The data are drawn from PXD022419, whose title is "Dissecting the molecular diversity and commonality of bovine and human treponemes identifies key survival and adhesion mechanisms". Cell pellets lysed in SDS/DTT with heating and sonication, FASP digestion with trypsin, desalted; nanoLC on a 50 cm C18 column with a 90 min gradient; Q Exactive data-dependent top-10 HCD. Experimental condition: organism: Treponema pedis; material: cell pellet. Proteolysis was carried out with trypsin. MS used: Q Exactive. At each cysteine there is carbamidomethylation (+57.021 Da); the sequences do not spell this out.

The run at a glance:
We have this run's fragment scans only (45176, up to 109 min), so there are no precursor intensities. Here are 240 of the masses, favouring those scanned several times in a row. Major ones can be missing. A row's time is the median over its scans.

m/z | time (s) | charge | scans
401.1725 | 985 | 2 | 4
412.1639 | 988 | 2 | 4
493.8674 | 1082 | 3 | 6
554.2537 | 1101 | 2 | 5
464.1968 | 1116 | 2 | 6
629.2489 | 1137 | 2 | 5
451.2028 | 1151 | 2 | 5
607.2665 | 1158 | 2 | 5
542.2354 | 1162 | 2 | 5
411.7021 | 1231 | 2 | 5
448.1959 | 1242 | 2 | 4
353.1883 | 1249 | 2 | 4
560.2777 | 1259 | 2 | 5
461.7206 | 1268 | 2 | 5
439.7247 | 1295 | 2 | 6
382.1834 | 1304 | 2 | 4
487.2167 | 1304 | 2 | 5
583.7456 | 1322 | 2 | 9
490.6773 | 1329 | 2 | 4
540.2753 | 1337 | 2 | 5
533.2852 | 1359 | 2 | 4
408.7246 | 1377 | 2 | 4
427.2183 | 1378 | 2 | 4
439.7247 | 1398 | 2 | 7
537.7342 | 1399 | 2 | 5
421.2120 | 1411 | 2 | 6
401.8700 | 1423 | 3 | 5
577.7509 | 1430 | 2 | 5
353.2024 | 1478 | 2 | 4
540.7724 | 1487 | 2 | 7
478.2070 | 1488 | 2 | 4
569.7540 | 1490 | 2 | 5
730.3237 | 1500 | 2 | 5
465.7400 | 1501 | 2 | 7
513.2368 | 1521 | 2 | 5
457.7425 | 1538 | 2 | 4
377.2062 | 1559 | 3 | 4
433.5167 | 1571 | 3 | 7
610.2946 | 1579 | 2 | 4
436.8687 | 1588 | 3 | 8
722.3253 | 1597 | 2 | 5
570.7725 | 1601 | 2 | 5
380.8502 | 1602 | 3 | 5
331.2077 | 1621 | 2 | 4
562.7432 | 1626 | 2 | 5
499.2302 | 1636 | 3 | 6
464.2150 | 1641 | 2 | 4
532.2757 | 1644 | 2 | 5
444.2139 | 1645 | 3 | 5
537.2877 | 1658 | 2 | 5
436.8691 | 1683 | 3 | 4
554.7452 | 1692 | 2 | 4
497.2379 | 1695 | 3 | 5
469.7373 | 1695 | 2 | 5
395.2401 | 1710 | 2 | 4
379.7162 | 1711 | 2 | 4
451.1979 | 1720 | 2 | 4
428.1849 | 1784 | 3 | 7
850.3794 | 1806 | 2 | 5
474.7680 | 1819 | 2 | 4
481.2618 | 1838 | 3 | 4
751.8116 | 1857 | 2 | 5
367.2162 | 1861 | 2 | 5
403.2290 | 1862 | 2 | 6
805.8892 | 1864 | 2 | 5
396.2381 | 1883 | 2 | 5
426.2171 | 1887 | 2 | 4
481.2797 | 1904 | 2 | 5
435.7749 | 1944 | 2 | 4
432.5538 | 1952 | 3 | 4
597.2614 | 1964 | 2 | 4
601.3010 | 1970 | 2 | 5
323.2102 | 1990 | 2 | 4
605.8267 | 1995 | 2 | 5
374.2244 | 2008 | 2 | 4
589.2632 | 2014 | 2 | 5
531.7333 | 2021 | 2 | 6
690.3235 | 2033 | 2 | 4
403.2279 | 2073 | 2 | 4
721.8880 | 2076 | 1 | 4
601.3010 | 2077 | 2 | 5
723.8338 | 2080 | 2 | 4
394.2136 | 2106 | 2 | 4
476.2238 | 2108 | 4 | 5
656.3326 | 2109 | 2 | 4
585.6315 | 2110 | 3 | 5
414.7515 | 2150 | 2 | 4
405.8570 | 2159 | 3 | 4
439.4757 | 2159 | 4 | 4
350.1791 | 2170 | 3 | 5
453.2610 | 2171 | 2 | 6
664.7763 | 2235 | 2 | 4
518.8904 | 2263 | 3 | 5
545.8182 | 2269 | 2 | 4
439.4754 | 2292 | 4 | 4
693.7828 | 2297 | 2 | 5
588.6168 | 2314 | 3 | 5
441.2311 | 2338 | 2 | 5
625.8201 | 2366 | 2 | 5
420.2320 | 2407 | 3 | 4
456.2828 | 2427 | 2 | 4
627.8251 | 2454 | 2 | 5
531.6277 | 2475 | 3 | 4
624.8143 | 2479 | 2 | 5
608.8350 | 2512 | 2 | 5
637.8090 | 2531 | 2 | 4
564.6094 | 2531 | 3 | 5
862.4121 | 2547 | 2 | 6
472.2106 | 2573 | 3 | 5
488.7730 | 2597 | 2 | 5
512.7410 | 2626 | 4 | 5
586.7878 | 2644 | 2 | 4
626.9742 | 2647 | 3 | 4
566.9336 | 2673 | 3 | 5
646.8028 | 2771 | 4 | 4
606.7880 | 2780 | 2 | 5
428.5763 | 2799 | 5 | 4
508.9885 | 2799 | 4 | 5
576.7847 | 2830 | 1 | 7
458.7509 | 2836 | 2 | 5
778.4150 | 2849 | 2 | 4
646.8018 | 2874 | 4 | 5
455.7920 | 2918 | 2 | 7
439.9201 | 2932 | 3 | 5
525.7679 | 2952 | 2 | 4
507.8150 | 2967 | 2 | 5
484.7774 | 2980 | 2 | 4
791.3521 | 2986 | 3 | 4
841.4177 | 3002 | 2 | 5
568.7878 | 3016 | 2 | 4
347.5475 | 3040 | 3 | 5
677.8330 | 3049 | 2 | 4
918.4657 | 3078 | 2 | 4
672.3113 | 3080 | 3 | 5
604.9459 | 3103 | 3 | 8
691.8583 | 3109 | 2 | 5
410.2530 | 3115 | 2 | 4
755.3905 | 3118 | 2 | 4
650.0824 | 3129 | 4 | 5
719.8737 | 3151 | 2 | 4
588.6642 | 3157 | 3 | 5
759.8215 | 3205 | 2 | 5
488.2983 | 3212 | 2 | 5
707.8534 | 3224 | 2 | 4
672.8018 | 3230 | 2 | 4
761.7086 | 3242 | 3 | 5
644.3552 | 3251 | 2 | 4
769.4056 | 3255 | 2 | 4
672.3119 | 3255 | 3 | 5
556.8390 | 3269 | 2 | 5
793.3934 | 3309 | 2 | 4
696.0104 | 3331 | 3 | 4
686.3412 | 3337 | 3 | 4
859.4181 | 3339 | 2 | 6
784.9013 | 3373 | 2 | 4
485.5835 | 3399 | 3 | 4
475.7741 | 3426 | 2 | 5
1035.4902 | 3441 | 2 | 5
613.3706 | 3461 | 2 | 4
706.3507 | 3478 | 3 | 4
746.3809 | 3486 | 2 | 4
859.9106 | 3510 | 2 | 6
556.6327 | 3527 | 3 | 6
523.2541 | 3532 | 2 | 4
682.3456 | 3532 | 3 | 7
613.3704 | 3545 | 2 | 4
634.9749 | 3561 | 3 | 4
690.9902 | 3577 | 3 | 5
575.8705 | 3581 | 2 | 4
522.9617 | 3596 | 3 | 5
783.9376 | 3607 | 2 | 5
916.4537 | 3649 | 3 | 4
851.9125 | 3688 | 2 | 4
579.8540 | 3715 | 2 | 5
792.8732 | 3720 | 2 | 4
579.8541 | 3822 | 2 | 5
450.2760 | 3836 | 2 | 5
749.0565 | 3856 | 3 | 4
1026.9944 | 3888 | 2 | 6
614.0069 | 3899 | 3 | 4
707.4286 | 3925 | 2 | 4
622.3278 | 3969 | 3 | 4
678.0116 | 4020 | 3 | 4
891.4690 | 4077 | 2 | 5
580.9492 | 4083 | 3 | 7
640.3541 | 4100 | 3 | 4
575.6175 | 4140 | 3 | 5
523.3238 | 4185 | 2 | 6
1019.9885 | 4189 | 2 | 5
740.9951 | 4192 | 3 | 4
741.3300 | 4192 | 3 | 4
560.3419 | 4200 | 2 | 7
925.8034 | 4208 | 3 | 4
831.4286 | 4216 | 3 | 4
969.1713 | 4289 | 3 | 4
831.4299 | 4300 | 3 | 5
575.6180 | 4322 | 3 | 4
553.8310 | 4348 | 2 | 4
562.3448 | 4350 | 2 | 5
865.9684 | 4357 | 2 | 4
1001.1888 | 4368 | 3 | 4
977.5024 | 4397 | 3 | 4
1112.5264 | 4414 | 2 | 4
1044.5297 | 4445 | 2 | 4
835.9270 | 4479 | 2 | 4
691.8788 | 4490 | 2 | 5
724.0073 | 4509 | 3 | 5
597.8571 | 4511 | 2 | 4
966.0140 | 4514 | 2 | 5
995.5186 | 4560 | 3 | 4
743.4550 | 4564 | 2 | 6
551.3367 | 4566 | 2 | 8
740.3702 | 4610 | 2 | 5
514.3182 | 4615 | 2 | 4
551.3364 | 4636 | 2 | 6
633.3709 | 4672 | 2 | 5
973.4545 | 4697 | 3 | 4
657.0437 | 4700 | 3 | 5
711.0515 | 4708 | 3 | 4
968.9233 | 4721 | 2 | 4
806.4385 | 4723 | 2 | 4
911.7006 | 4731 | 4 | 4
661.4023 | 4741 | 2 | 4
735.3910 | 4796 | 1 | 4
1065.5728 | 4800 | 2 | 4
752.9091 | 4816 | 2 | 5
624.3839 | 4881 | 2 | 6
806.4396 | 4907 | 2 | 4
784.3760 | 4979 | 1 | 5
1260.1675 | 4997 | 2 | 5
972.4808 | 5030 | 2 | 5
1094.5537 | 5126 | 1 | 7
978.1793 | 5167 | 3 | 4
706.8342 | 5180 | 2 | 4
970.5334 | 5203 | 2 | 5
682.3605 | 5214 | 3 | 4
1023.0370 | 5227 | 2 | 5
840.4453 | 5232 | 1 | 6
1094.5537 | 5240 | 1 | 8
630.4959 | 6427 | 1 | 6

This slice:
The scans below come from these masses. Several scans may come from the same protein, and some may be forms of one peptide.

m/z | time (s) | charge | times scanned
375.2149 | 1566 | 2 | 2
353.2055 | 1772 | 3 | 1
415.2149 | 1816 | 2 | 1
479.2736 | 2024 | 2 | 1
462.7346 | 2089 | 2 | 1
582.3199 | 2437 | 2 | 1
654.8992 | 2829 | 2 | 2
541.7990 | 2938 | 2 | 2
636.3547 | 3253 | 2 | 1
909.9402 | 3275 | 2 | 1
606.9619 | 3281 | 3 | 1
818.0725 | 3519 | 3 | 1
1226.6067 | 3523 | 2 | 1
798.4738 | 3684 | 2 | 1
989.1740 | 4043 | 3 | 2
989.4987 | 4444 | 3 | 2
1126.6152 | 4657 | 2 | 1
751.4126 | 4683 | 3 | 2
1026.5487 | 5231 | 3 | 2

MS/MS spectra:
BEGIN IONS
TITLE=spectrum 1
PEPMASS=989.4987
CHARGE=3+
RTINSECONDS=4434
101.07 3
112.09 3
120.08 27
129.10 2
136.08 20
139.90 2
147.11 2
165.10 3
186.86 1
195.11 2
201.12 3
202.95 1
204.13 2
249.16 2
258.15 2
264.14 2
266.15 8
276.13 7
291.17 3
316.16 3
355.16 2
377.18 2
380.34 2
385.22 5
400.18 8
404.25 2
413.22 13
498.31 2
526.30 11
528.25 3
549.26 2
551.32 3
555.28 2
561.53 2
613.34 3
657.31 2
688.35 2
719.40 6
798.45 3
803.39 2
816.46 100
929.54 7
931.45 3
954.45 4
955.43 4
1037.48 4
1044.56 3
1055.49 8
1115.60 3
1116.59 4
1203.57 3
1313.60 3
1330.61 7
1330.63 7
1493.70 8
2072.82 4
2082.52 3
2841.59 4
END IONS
Assigned peaks: 147.11: y1+ +K; 204.13: y2+ +G; 291.17: y3+ +S; 404.25: y4+ +L; 551.32: y5+ +F; 719.40: y7+ +PA; 816.46: y8+ +P; 929.54: y9+ +I; 1044.56: y10+ +D; 1115.60: y11+ +A; 400.18: b4+; 954.45: b9+; 1055.49: b10+ +T; 528.25: b10++; 1330.63: b12+ +FQ; 1493.70: b13+ +Y; 129.10: y1-H2O+; 798.45: y8-H2O+; 1037.48: b10-H2O+; 1313.60: b12-NH3+; 657.31: b12-NH3++; 258.15: a3+; 195.11: int. PP; 201.12: int. VT; 266.15: int. PPA; 276.13: int. FQ; 316.16: int. PAF; 377.18: int. TFQ; 413.22: int. PPAF; 526.30: int. PPAFL; 555.28: int. PDKDV; 613.34: int. PPAFLS; 101.07: Imm-Q; 120.08: Imm-F; 136.08: Imm-Y
Peptide candidates:
1) N(+0.98)GLNPDKDVTFQYLSSAADIPPAFLSGK (confidence 80%)
2) NGLN(+0.98)PDKDVTFQYLSSAADIPPAFLSGK (confidence 15%)
Protein: Putative sulfonate/nitrate transport systemsubstrate-binding protein (TPE_0913, S6A889, Treponema pedis)

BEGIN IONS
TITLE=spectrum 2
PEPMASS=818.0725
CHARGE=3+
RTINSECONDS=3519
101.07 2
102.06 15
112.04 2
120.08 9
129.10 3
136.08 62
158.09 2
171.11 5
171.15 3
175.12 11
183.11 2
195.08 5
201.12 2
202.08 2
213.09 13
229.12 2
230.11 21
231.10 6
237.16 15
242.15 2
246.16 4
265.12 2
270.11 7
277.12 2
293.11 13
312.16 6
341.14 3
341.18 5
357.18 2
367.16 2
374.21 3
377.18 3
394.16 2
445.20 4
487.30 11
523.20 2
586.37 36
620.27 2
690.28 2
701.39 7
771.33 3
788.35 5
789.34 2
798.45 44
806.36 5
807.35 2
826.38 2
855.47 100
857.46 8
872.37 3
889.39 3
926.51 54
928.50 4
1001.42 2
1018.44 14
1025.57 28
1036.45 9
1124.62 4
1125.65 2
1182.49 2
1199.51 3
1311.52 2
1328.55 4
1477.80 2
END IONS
Assigned peaks: 175.12: y1+ +R; 246.16: y2+ +A; 374.21: y3+ +Q; 487.30: y4+ +L; 586.37: y5+ +V; 701.39: y6+ +D; 798.45: y7+ +P; 855.47: y8+ +G; 926.51: y9+ +A; 1025.57: y10+ +V; 230.11: b2+ +TQ; 377.18: b3+ +F; 620.27: b5+ +EN; 806.36: b7+ +SV; 1036.45: b9+ +TE; 1199.51: b10+ +Y; 1328.55: b11+ +E; 158.09: y1-NH3+; 357.18: y3-NH3+; 213.09: b2-NH3+; 690.28: b6-NH3+; 788.35: b7-H2O+; 789.34: b7-NH3+; 889.39: b8-H2O+; 1018.44: b9-H2O+; 1182.49: b10-NH3+; 1311.52: b11-NH3+; 171.11: int. VA; 183.11: int. VT-H2O; 201.12: int. VT; 202.08: int. NS; 229.12: int. EV; 231.10: int. TE; 242.15: int. LQ; 265.12: int. EY-CO; 270.11: int. GPD; 277.12: int. FE; 293.11: int. EY; 312.16: int. PDV; 341.14: int. AGPD; 394.16: int. TEY; 523.20: int. TEYE; 101.07: Imm-Q; 102.06: Imm-E; 120.08: Imm-F; 136.08: Imm-Y
Peptide candidates:
1) TQFENSVTEYEVVAGPDVLQAR (confidence 99%)
Protein: Putative sulfonate/nitrate transport systemsubstrate-binding protein (TPE_0913, S6A889, Treponema pedis)

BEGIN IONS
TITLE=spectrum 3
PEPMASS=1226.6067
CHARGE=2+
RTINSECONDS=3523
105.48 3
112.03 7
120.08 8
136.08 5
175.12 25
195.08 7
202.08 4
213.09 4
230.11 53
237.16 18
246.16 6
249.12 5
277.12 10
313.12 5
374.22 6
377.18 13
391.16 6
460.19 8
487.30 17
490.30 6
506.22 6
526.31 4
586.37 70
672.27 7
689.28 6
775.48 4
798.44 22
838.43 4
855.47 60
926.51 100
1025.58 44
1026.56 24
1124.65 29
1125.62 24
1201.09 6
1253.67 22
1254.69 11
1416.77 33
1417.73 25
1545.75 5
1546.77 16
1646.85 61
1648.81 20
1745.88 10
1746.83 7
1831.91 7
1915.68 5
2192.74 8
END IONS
The same neutral mass as scan 2, at another charge and at about the same time. Recurring here: scan 2's y2+, y3+, y4+, y5+, y7+, y8+, y9+ and y10+.
Assigned peaks: 175.12: y1+ +R; 246.16: y2+ +A; 374.22: y3+ +Q; 487.30: y4+ +L; 586.37: y5+ +V; 798.44: y7+ +PD; 855.47: y8+ +G; 926.51: y9+ +A; 1025.58: y10+ +V; 1124.65: y11+ +V; 1253.67: y12+ +E; 1416.77: y13+ +Y; 1646.85: y15+ +TE; 230.11: b2+ +TQ; 377.18: b3+ +F; 506.22: b4+ +E; 838.43: y8-NH3+; 213.09: b2-NH3+; 689.28: b6-H2O+; 202.08: int. NS; 249.12: int. FE-CO; 277.12: int. FE; 391.16: int. FEN; 120.08: Imm-F; 136.08: Imm-Y
Peptide candidates:
1) TQFENSVTEYEVVAGPDVLQAR (confidence 99%)
Protein: Putative sulfonate/nitrate transport systemsubstrate-binding protein (TPE_0913, S6A889, Treponema pedis)

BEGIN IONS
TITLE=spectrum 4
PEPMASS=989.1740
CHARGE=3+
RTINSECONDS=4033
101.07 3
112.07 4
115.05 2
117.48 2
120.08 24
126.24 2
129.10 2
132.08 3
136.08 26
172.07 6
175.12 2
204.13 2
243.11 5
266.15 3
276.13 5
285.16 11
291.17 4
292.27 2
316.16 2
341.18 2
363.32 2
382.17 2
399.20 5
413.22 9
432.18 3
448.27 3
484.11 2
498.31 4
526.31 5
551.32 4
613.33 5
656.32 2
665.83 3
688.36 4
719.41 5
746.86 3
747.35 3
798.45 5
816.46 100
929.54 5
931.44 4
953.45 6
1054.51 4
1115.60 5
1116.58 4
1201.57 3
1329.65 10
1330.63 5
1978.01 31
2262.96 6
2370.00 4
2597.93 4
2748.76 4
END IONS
Assigned peaks: 204.13: y2+ +GK; 291.17: y3+ +S; 551.32: y5+ +FL; 719.41: y7+ +PA; 816.46: y8+ +P; 929.54: y9+ +I; 1115.60: y11+ +AD; 172.07: b2+ +NG; 285.16: b3+ +L; 399.20: b4+ +N; 953.45: b9+; 1054.51: b10+ +T; 1201.57: b11+ +F; 1329.65: b12+ +Q; 746.86: b13++ +Y; 798.45: y8-H2O+; 382.17: b4-NH3+; 656.32: b12-H2O++; 266.15: int. PPA; 276.13: int. FQ; 316.16: int. PAF; 341.18: int. PDK; 413.22: int. PPAF; 613.33: int. PPAFLS; 101.07: Imm-Q; 120.08: Imm-F; 136.08: Imm-Y
Peptide candidates:
1) NGLNPDKDVTFQYLSSAADIPPAFLSGK (confidence 99%)
Protein: Putative sulfonate/nitrate transport systemsubstrate-binding protein (TPE_0913, S6A889, Treponema pedis)

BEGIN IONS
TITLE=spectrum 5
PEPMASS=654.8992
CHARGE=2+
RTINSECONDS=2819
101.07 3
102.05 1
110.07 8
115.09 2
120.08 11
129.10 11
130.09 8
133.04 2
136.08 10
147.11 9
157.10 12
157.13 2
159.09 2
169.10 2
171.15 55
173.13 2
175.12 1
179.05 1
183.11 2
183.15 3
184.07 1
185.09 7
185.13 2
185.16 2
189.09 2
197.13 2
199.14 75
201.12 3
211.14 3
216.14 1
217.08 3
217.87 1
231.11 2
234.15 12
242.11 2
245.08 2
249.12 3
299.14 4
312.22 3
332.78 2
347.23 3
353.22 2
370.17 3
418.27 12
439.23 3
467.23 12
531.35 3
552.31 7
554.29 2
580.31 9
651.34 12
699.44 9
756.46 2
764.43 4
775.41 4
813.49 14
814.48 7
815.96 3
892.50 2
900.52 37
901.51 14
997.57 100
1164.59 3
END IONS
Assigned peaks: 147.11: y1+ +K; 234.15: y2+ +S; 347.23: y3+ +L; 418.27: y4+ +A; 531.35: y5+ +I; 699.44: y7+ +PA; 756.46: y8+ +G; 813.49: y9+ +G; 900.52: y10+ +S; 997.57: y11+ +P; 199.14: b2+ +VV; 312.22: b3+ +L; 129.10: y1-H2O+; 130.09: y1-NH3+; 216.14: y2-H2O+; 171.15: a2+; 157.10: int. PS-CO; 157.13: int. AI-CO; 169.10: int. PA; 173.13: int. LS-CO; 183.11: int. LS-H2O; 183.15: int. LP-CO; 185.09: int. PS; 185.13: int. AI; 201.12: int. LS; 211.14: int. LP; 242.11: int. PSG; 299.14: int. PSGG; 353.22: int. PAIA; 467.23: int. PSGGPA
Peptide candidates:
1) VVLPSGGPAIALSK (confidence 99%)
Protein: Putative sulfonate/nitrate transport systemsubstrate-binding protein (TPE_0913, S6A889, Treponema pedis)

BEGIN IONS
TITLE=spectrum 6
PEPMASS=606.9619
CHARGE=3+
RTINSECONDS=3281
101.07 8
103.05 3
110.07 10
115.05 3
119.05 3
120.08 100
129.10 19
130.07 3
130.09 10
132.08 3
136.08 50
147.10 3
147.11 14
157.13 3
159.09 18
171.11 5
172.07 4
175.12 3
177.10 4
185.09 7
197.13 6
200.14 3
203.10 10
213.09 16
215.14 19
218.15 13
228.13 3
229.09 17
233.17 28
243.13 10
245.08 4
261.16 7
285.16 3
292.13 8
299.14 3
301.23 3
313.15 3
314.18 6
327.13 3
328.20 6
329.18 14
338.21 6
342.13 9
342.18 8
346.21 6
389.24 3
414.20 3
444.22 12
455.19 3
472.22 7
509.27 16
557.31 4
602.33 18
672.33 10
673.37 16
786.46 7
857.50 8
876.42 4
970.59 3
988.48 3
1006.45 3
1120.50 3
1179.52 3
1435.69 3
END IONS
Assigned peaks: 147.11: y1+ +K; 218.15: y2+ +A; 346.21: y3+ +Q; 509.27: y4+ +Y; 672.33: y5+ +Y; 876.42: y7+ +GF; 1120.50: y9+ +DE; 261.16: b2+ +FI; 602.33: b6+; 129.10: y1-H2O+; 130.09: y1-NH3+; 200.14: y2-H2O+; 328.20: y3-H2O+; 329.18: y3-NH3+; 472.22: b5-NH3+; 233.17: a2+; 115.05: int. GG; 171.11: int. IG; 172.07: int. GN; 185.09: int. PD-CO; 213.09: int. PD; 228.13: int. NL; 229.09: int. GGN; 245.08: int. DE; 285.16: int. GNL; 292.13: int. YQ; 299.14: int. YY-CO; 327.13: int. YY; 342.13: int. PDE; 342.18: int. IGGN; 455.19: int. YYQ; 101.07: Imm-Q; 120.08: Imm-F; 136.08: Imm-Y
Peptide candidates:
1) FIGGNLPDEGFYYQAK (confidence 99%)
Protein: Putative sulfonate/nitrate transport systemsubstrate-binding protein (TPE_0913, S6A889, Treponema pedis)

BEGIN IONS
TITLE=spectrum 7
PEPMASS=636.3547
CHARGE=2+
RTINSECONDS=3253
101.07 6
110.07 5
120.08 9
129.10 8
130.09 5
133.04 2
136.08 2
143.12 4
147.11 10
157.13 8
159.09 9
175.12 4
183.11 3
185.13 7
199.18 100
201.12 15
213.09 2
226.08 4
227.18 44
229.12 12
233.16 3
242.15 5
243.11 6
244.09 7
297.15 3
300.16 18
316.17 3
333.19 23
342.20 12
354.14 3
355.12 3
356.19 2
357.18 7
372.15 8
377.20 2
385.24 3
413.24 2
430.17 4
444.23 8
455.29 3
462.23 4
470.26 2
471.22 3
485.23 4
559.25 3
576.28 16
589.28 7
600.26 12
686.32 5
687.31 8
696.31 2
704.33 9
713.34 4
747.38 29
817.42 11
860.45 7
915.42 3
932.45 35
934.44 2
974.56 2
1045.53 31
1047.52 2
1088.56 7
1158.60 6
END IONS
Assigned peaks: 147.11: y1+ +K; 333.19: y2+ +W; 462.23: y3+ +E; 576.28: y4+ +N; 704.33: y5+ +Q; 817.42: y6+ +I; 932.45: y7+ +D; 1045.53: y8+ +I; 227.18: b2+ +IL; 455.29: b4+ +ID; 129.10: y1-H2O+; 130.09: y1-NH3+; 316.17: y2-NH3+; 444.23: y3-H2O+; 559.25: y4-NH3+; 686.32: y5-H2O+; 687.31: y5-NH3+; 915.42: y7-NH3+; 199.18: a2+; 201.12: int. ID-CO; 226.08: int. NE-H2O; 229.12: int. ID; 242.15: int. IQ; 243.11: int. QN; 244.09: int. NE; 342.20: int. LID; 354.14: int. QNE-H2O; 356.19: int. IQN; 357.18: int. DIQ; 372.15: int. QNE; 430.17: int. NEW; 470.26: int. IDIQ; 471.22: int. DIQN; 485.23: int. IQNE; 101.07: Imm-Q; 159.09: Imm-W
Peptide candidates:
1) ILIDIQNEWK (confidence 99%)
Protein: Putative sulfonate/nitrate transport systemsubstrate-binding protein (TPE_0913, S6A889, Treponema pedis)

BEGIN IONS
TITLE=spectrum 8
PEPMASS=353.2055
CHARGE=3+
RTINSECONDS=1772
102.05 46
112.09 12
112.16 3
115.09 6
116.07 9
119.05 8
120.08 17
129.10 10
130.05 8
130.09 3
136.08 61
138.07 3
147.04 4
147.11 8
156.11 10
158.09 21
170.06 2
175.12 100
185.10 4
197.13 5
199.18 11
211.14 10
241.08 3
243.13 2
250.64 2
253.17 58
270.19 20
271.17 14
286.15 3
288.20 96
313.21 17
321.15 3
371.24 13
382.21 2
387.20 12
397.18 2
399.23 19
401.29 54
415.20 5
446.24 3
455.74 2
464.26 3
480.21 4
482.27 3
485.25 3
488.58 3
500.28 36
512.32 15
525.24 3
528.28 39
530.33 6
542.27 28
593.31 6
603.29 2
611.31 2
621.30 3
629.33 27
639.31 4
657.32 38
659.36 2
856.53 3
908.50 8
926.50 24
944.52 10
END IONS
Assigned peaks: 175.12: y1+ +R; 288.20: y2+ +L; 401.29: y3+ +L; 530.33: y4+ +E; 944.52: y7+ +REE; 270.19: b2+ +LR; 399.23: b3+ +E; 528.28: b4+ +E; 657.32: b5+ +E; 158.09: y1-NH3+; 271.17: y2-NH3+; 512.32: y4-H2O+; 926.50: y7-H2O+; 253.17: b2-NH3+; 382.21: b3-NH3+; 639.31: b5-H2O+; 371.24: a3+; 500.28: a4+; 629.33: a5+; 243.13: int. EL; 286.15: int. RE; 397.18: int. REE-H2O; 415.20: int. REE; 112.09: Imm-R-NH3
Peptide candidates:
1) LREEELLR (confidence 50%)
2) LREEELIR (confidence 50%)
Protein: Flagellar M-ring protein FliF (HMPREF9195_02248, A0AA87TE27, Treponema medium)

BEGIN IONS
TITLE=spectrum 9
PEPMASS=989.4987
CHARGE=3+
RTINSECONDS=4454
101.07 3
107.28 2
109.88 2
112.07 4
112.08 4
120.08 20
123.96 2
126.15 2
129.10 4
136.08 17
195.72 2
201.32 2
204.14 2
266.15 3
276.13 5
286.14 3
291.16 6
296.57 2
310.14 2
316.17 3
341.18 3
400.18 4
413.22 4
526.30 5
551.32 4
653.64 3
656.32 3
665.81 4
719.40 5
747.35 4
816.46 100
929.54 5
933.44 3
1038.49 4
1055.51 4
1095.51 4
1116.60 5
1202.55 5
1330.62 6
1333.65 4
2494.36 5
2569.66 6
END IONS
Compared with scan 4, the neutral mass is about 0.97 Da heavier. The peaks in common include scan 4's y2+, y3+, y5+, y7+, y8+ and y9+. Moved by the same mass, divided by the ion's charge: that scan's b4+ to 400.18, b10+ to 1055.51, b11+ to 1202.55, b12+ to 1330.62, b13++ to 747.35.
Assigned peaks: 204.14: y2+ +GK; 291.16: y3+ +S; 551.32: y5+ +FL; 719.40: y7+ +PA; 816.46: y8+ +P; 929.54: y9+ +I; 286.14: b3+ +N(+0.98)GL; 400.18: b4+ +N; 1055.51: b10+; 1202.55: b11+ +F; 1330.62: b12+ +Q; 665.81: b12++; 747.35: b13++ +Y; 129.10: y1-H2O+; 1038.49: b10-NH3+; 266.15: int. PPA; 276.13: int. FQ; 316.17: int. PAF; 341.18: int. PDK; 526.30: int. PPAFL; 656.32: int. PDKDVT; 101.07: Imm-Q; 120.08: Imm-F; 136.08: Imm-Y
Peptide candidates:
1) N(+0.98)GLNPDKDVTFQYLSSAADIPPAFLSGK (confidence 85%)
2) another sequence or form (confidence 15%)
Protein: Putative sulfonate/nitrate transport systemsubstrate-binding protein (TPE_0913, S6A889, Treponema pedis)

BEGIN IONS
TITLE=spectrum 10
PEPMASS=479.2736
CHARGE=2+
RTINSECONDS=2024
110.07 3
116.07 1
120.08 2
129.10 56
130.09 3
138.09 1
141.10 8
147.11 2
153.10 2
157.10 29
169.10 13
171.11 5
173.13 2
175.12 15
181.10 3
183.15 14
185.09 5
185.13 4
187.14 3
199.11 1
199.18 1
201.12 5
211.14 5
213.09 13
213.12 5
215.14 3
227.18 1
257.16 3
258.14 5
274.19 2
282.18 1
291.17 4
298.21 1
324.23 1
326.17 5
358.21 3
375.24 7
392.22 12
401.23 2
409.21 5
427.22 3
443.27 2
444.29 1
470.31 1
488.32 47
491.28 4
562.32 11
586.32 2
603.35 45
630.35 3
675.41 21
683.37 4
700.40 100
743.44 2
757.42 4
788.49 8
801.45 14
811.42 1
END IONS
Assigned peaks: 175.12: y1+ +R; 274.19: y2+ +V; 375.24: y3+ +T; 488.32: y4+ +L; 603.35: y5+ +D; 700.40: y6+ +P; 801.45: y7+ +T; 401.23: y7++; 157.10: b2+ +GV; 258.14: b3+ +T; 257.16: y2-NH3+; 358.21: y3-NH3+; 470.31: y4-H2O+; 586.32: y5-NH3+; 683.37: y6-NH3+; 129.10: a2+; 171.11: int. TP-CO; 173.13: int. VT-CO; 181.10: int. TP-H2O; 185.09: int. PD-CO; 187.14: int. LT-CO; 199.11: int. TP; 201.12: int. VT; 213.09: int. PD; 215.14: int. LT; 326.17: int. PDL; 427.22: int. TPDL
Peptide candidates:
1) GVTPDLTVR (confidence 99%)
Protein: Putative sulfonate/nitrate transport systemsubstrate-binding protein (TPE_0913, S6A889, Treponema pedis)
Probably co-isolated: APIIAVTGSK [z=2] - 147.11: y1+; 169.10: b2+; 282.18: b3+; 291.17: y3+; 392.22: y4+; 491.28: y5+; 562.32: y6+; 675.41: y7+; 788.49: y8+

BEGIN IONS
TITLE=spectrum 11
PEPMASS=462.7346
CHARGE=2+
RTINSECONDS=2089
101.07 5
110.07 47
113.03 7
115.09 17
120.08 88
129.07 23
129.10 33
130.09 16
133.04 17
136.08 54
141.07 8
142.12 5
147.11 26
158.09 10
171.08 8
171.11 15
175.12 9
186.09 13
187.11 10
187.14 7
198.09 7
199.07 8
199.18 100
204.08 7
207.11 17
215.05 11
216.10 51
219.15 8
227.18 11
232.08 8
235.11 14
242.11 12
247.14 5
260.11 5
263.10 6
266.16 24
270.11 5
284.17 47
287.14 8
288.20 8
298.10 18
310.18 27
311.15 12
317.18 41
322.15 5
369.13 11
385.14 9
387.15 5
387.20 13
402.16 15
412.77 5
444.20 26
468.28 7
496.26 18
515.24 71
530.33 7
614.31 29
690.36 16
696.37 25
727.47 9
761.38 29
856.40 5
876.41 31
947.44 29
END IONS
Assigned peaks: 175.12: y1+ +R; 288.20: y2+ +I; 530.33: y4+ +IE; 690.36: y5+ +C; 235.11: b2+ +AY; 158.09: y1-NH3+; 207.11: a2+; 133.04: Imm-C(cam); 136.08: Imm-Y
Peptide candidates:
1) AYCIEIR (confidence 90%)
Protein: DNA 3'-5' helicase (TPE_1182, S5ZM59, Treponema pedis)

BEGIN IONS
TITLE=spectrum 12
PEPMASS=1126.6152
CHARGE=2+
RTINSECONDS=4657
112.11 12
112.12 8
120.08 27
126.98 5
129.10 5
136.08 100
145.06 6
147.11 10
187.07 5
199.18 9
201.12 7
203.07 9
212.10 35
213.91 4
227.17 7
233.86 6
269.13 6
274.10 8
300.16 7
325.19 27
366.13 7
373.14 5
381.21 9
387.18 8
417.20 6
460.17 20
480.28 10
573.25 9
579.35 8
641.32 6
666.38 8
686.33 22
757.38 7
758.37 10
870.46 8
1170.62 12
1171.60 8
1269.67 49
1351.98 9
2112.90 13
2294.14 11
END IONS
Assigned peaks: 147.11: y1+ +K; 381.21: y3+ +YA; 480.28: y4+ +V; 579.35: y5+ +V; 666.38: y6+ +S; 1170.62: y11+; 227.17: b2+ +IL; 686.33: b7+; 870.46: b9+ +IA; 129.10: y1-H2O+; 201.12: y2-NH3+; 199.18: a2+; 145.06: int. SG; 187.07: int. GE; 274.10: int. SGE; 373.14: int. GEAD; 387.18: int. LSGE; 120.08: Imm-F; 136.08: Imm-Y
Peptide candidates:
1) ILSGEADIAIVATNFASVVYAK (confidence 90%)
Protein: Putative sulfonate/nitrate transport systemsubstrate-binding protein (TPE_0913, S6A889, Treponema pedis)

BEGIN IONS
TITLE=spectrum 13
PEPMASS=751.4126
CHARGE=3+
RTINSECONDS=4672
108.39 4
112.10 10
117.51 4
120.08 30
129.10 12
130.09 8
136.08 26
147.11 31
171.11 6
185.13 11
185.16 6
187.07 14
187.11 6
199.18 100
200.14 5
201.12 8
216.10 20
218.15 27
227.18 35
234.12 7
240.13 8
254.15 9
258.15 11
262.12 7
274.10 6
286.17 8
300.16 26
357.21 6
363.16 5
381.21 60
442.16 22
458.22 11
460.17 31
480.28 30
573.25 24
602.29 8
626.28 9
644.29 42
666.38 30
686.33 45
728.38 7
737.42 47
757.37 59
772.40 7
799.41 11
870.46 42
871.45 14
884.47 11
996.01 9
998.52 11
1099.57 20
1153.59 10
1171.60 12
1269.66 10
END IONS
Same neutral mass as scan 12, in a different charge state and at about the same time. The peaks in common include scan 12's b2+, b7+, b9+, y1+, y3+, y4+ and y6+.
Assigned peaks: 147.11: y1+ +K; 218.15: y2+ +A; 381.21: y3+ +Y; 480.28: y4+ +V; 666.38: y6+ +SV; 737.42: y7+ +A; 884.47: y8+ +F; 998.52: y9+ +N; 1099.57: y10+ +T; 1269.66: y12+ +VA; 227.18: b2+ +IL; 686.33: b7+; 799.41: b8+ +I; 870.46: b9+ +A; 129.10: y1-H2O+; 130.09: y1-NH3+; 200.14: y2-H2O+; 201.12: y2-NH3+; 1153.59: y11-NH3+; 199.18: a2+; 171.11: int. VA; 185.13: int. IA; 187.07: int. GE; 187.11: int. SV; 216.10: int. TN; 234.12: int. NF-CO; 240.13: int. LSG-H2O; 258.15: int. LSG; 262.12: int. NF; 274.10: int. SGE; 286.17: int. SVV; 300.16: int. ADI; 357.21: int. ASVV; 363.16: int. TNF; 120.08: Imm-F; 136.08: Imm-Y
Peptide candidates:
1) ILSGEADIAIVATNFASVVYAK (confidence 99%)
Protein: Putative sulfonate/nitrate transport systemsubstrate-binding protein (TPE_0913, S6A889, Treponema pedis)

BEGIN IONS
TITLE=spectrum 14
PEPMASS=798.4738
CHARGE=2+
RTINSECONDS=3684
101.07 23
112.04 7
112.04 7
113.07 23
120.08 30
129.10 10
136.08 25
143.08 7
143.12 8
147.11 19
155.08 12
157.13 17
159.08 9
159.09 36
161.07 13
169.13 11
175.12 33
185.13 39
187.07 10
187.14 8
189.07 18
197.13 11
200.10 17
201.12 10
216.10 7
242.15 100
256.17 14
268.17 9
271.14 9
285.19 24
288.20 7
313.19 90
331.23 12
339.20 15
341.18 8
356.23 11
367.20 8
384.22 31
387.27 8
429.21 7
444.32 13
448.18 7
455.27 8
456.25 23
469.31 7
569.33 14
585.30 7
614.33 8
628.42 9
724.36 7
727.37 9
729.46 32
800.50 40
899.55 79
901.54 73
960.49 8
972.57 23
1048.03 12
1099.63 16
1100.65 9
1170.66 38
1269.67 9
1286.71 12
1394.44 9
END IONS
Assigned peaks: 147.11: y1+ +K; 331.23: y3+ +LA; 444.32: y4+ +I; 899.55: y9+; 1099.63: y11+ +AE; 1170.66: y12+ +A; 242.15: b3+ +AGI; 313.19: b4+ +A; 129.10: y1-H2O+; 201.12: y2-NH3+; 101.07: a2+; 285.19: a4+; 256.17: int. AIA; 456.25: int. PSLSA; 569.33: int. PSLSAI
Peptide candidates:
1) AGIAIAAEPSLSAILAK (confidence 99%)
Protein: Putative sulfonate/nitrate transport systemsubstrate-binding protein (TPE_0913, S6A889, Treponema pedis)

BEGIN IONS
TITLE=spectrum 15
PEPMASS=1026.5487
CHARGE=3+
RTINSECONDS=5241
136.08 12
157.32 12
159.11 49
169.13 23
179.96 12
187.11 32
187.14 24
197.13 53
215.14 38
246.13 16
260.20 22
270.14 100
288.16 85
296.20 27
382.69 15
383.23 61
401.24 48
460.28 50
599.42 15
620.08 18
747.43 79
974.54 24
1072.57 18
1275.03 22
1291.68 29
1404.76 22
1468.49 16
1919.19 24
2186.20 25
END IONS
Assigned peaks: 260.20: y2+ +LK; 460.28: y4+ +AE; 747.43: y7+ +SSI; 974.54: y9+ +NI; 1291.68: y12+ +TSE; 1404.76: y13+ +I; 187.11: b2+ +SV; 288.16: b3+ +T; 401.24: b4+ +L; 270.14: b3-H2O+; 383.23: b4-H2O+; 159.11: a2+; 169.13: int. PV-CO; 187.14: int. TL-CO; 197.13: int. PV; 215.14: int. TL; 296.20: int. PVV; 136.08: Imm-Y
Peptide candidates:
1) SVTLIAPVVWGNLYCITSENISSIAELK (confidence 90%)
Protein: Putative sulfonate/nitrate transport systemsubstrate-binding protein (TPE_0913, S6A889, Treponema pedis)

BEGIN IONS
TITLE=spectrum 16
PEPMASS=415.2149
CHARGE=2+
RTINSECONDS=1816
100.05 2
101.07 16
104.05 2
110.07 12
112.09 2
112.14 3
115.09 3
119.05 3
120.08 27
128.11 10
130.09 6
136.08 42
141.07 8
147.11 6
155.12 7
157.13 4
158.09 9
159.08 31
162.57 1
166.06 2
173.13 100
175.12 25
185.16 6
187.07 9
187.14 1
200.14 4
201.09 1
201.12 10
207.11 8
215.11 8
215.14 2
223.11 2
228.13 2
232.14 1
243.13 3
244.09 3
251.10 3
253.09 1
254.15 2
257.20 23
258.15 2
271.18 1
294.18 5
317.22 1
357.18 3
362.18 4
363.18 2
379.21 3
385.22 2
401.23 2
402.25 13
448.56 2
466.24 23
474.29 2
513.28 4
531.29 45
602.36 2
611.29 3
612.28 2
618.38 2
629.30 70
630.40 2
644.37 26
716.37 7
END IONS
Assigned peaks: 175.12: y1+ +R; 232.14: y2+ +G; 379.21: y3+ +F; 466.24: y4+ +S; 629.30: y5+ +Y; 201.12: b2+ +TV; 158.09: y1-NH3+; 215.11: y2-NH3+; 362.18: y3-NH3+; 611.29: y5-H2O+; 612.28: y5-NH3+; 173.13: a2+; 223.11: int. YS-CO; 251.10: int. YS; 112.09: Imm-R-NH3; 120.08: Imm-F; 136.08: Imm-Y
Peptide candidates:
1) TVYSFGR (confidence 99%)
Protein: Putative sulfonate/nitrate transport systemsubstrate-binding protein (TPE_0913, S6A889, Treponema pedis)

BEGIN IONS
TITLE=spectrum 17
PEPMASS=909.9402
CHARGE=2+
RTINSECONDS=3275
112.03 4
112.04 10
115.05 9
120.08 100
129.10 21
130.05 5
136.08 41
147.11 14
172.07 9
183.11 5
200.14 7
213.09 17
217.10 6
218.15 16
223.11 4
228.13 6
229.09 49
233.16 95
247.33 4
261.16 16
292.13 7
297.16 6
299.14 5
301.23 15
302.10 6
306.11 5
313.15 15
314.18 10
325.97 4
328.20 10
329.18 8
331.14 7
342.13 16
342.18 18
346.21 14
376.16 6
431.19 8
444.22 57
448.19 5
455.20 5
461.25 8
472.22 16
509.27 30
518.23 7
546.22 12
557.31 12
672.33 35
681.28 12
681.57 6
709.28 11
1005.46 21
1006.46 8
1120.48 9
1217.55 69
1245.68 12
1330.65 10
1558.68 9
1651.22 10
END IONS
Same neutral mass as scan 6, at another charge and at about the same time. Recurring here: scan 6's b2+, y1+, y2+, y3+, y4+, y5+ and y9+.
Assigned peaks: 147.11: y1+ +K; 218.15: y2+ +A; 346.21: y3+ +Q; 509.27: y4+ +Y; 672.33: y5+ +Y; 1005.46: y8+ +EGF; 1120.48: y9+ +D; 1217.55: y10+ +P; 1330.65: y11+ +L; 261.16: b2+ +FI; 129.10: y1-H2O+; 200.14: y2-H2O+; 328.20: y3-H2O+; 329.18: y3-NH3+; 472.22: b5-NH3+; 233.16: a2+; 115.05: int. GG; 172.07: int. GN; 213.09: int. PD; 228.13: int. NL; 229.09: int. GGN; 292.13: int. YQ; 302.10: int. DEG; 342.13: int. PDE; 342.18: int. IGGN; 546.22: int. PDEGF; 709.28: int. PDEGFY; 120.08: Imm-F; 136.08: Imm-Y
Peptide candidates:
1) FIGGNLPDEGFYYQAK (confidence 99%)
Protein: Putative sulfonate/nitrate transport systemsubstrate-binding protein (TPE_0913, S6A889, Treponema pedis)

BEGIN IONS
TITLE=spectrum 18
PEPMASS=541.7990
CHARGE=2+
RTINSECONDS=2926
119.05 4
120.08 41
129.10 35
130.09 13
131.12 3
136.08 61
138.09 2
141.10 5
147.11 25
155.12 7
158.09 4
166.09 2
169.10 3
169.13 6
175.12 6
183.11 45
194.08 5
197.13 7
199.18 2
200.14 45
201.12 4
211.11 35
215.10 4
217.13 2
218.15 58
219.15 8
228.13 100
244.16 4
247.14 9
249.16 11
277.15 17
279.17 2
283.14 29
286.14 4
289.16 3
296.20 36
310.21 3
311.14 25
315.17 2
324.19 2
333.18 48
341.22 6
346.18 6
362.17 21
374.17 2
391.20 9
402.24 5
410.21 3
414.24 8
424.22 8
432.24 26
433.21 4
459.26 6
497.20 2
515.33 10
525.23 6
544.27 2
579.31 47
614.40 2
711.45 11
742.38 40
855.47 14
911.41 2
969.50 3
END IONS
Assigned peaks: 147.11: y1+ +K; 218.15: y2+ +A; 333.18: y3+ +D; 432.24: y4+ +V; 579.31: y5+ +F; 742.38: y6+ +Y; 855.47: y7+ +I; 969.50: y8+ +N; 228.13: b2+ +LN; 341.22: b3+ +I; 129.10: y1-H2O+; 130.09: y1-NH3+; 201.12: y2-NH3+; 315.17: y3-H2O+; 211.11: b2-NH3+; 324.19: b3-NH3+; 200.14: a2+; 215.10: int. VD; 219.15: int. FV-CO; 247.14: int. FV; 249.16: int. IY-CO; 277.15: int. IY; 283.14: int. YF-CO; 286.14: int. VDA; 311.14: int. YF; 362.17: int. FVD; 391.20: int. NIY; 410.21: int. YFV; 424.22: int. IYF; 433.21: int. FVDA; 525.23: int. YFVD; 120.08: Imm-F; 136.08: Imm-Y
Peptide candidates:
1) LNIYFVDAK (confidence 99%)
Protein: Putative sulfonate/nitrate transport systemsubstrate-binding protein (TPE_0913, S6A889, Treponema pedis)

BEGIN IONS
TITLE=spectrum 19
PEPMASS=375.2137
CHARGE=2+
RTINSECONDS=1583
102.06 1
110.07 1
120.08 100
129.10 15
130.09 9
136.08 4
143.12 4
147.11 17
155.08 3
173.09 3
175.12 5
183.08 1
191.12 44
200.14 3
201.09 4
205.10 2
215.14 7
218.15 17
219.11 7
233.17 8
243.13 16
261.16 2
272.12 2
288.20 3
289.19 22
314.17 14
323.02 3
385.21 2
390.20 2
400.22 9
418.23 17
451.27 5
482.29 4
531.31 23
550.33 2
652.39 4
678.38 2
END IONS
Assigned peaks: 147.11: y1+ +K; 218.15: y2+ +A; 289.19: y3+ +A; 418.23: y4+ +E; 531.31: y5+ +I; 678.38: y6+ +F; 219.11: b2+ +AF; 129.10: y1-H2O+; 130.09: y1-NH3+; 200.14: y2-H2O+; 400.22: y4-H2O+; 191.12: a2+; 173.09: int. EA-CO; 183.08: int. EA-H2O; 201.09: int. EA; 215.14: int. IE-CO; 233.17: int. FI-CO; 243.13: int. IE; 261.16: int. FI; 272.12: int. EAA; 314.17: int. IEA; 385.21: int. IEAA; 390.20: int. FIE; 102.06: Imm-E; 120.08: Imm-F
Peptide candidates:
1) AFIEAAK (confidence 99%)
Protein: Putative sulfonate/nitrate transport systemsubstrate-binding protein (TPE_0913, S6A889, Treponema pedis)

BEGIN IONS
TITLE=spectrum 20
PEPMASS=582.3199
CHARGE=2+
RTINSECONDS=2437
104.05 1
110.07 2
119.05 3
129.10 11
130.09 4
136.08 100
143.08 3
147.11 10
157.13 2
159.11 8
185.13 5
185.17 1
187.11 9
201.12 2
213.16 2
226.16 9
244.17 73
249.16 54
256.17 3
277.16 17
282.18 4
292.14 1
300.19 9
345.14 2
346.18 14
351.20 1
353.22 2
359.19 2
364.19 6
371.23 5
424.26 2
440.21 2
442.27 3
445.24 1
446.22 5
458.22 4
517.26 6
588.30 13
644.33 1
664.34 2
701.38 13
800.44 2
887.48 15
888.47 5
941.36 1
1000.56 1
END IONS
Assigned peaks: 147.11: y1+ +K; 244.17: y2+ +P; 359.19: y3+ +D; 446.22: y4+ +S; 517.26: y5+ +A; 588.30: y6+ +A; 701.38: y7+ +L; 351.20: y7++; 800.44: y8+ +V; 887.48: y9+ +S; 1000.56: y10+ +L; 277.16: b2+ +YL; 364.19: b3+ +S; 129.10: y1-H2O+; 130.09: y1-NH3+; 226.16: y2-H2O+; 346.18: b3-H2O+; 445.24: b4-H2O+; 249.16: a2+; 143.08: int. AA; 157.13: int. LA-CO; 159.11: int. SV-CO; 185.13: int. LA; 185.17: int. VL-CO; 187.11: int. SV; 201.12: int. LS; 213.16: int. VL; 256.17: int. LAA; 282.18: int. LSV-H2O; 300.19: int. LSV; 345.14: int. AASD; 371.23: int. SVLA; 136.08: Imm-Y
Peptide candidates:
1) YLSVLAASDPK (confidence 99%)
Protein: Putative sulfonate/nitrate transport systemsubstrate-binding protein (TPE_0913, S6A889, Treponema pedis)

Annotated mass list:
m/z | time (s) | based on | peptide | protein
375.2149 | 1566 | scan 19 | AFIEAAK | Putative sulfonate/nitrate transport systemsubstrate-binding protein (S6A889)
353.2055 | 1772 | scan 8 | LREEELLR (I or L uncertain) | Flagellar M-ring protein FliF (A0AA87TE27)
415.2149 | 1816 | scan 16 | TVYSFGR | Putative sulfonate/nitrate transport systemsubstrate-binding protein (S6A889)
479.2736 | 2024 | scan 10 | GVTPDLTVR | Putative sulfonate/nitrate transport systemsubstrate-binding protein (S6A889)
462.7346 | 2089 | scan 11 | AYCIEIR | DNA 3'-5' helicase (S5ZM59)
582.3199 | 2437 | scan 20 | YLSVLAASDPK | Putative sulfonate/nitrate transport systemsubstrate-binding protein (S6A889)
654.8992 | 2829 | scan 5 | VVLPSGGPAIALSK | Putative sulfonate/nitrate transport systemsubstrate-binding protein (S6A889)
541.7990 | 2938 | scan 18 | LNIYFVDAK | Putative sulfonate/nitrate transport systemsubstrate-binding protein (S6A889)
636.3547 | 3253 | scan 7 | ILIDIQNEWK | Putative sulfonate/nitrate transport systemsubstrate-binding protein (S6A889)
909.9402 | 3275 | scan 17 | FIGGNLPDEGFYYQAK | Putative sulfonate/nitrate transport systemsubstrate-binding protein (S6A889)
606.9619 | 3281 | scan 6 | FIGGNLPDEGFYYQAK | Putative sulfonate/nitrate transport systemsubstrate-binding protein (S6A889)
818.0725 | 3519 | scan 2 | TQFENSVTEYEVVAGPDVLQAR | Putative sulfonate/nitrate transport systemsubstrate-binding protein (S6A889)
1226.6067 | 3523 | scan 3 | TQFENSVTEYEVVAGPDVLQAR | Putative sulfonate/nitrate transport systemsubstrate-binding protein (S6A889)
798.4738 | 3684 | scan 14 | AGIAIAAEPSLSAILAK | Putative sulfonate/nitrate transport systemsubstrate-binding protein (S6A889)
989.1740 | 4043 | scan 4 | NGLNPDKDVTFQYLSSAADIPPAFLSGK | Putative sulfonate/nitrate transport systemsubstrate-binding protein (S6A889)
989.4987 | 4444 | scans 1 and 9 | N(+0.98)GLNPDKDVTFQYLSSAADIPPAFLSGK | Putative sulfonate/nitrate transport systemsubstrate-binding protein (S6A889)
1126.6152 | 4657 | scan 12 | ILSGEADIAIVATNFASVVYAK | Putative sulfonate/nitrate transport systemsubstrate-binding protein (S6A889)
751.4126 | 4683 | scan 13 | ILSGEADIAIVATNFASVVYAK | Putative sulfonate/nitrate transport systemsubstrate-binding protein (S6A889)
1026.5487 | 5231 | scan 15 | SVTLIAPVVWGNLYCITSENISSIAELK | Putative sulfonate/nitrate transport systemsubstrate-binding protein (S6A889)

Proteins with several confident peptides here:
- Scans 1, 2, 3, 4, 5, 6, 7, 9, 10, 12, 13, 14, 15, 16, 17, 18, 19 and 20: 13 peptides of Putative sulfonate/nitrate transport systemsubstrate-binding protein (TPE_0913, S6A889, Treponema pedis). These scans cover residues 27-40, 46-89, 92-119, 122-137, 143-187, 193-202, 231-237, 273-281 and 290-316 of its 316 residues.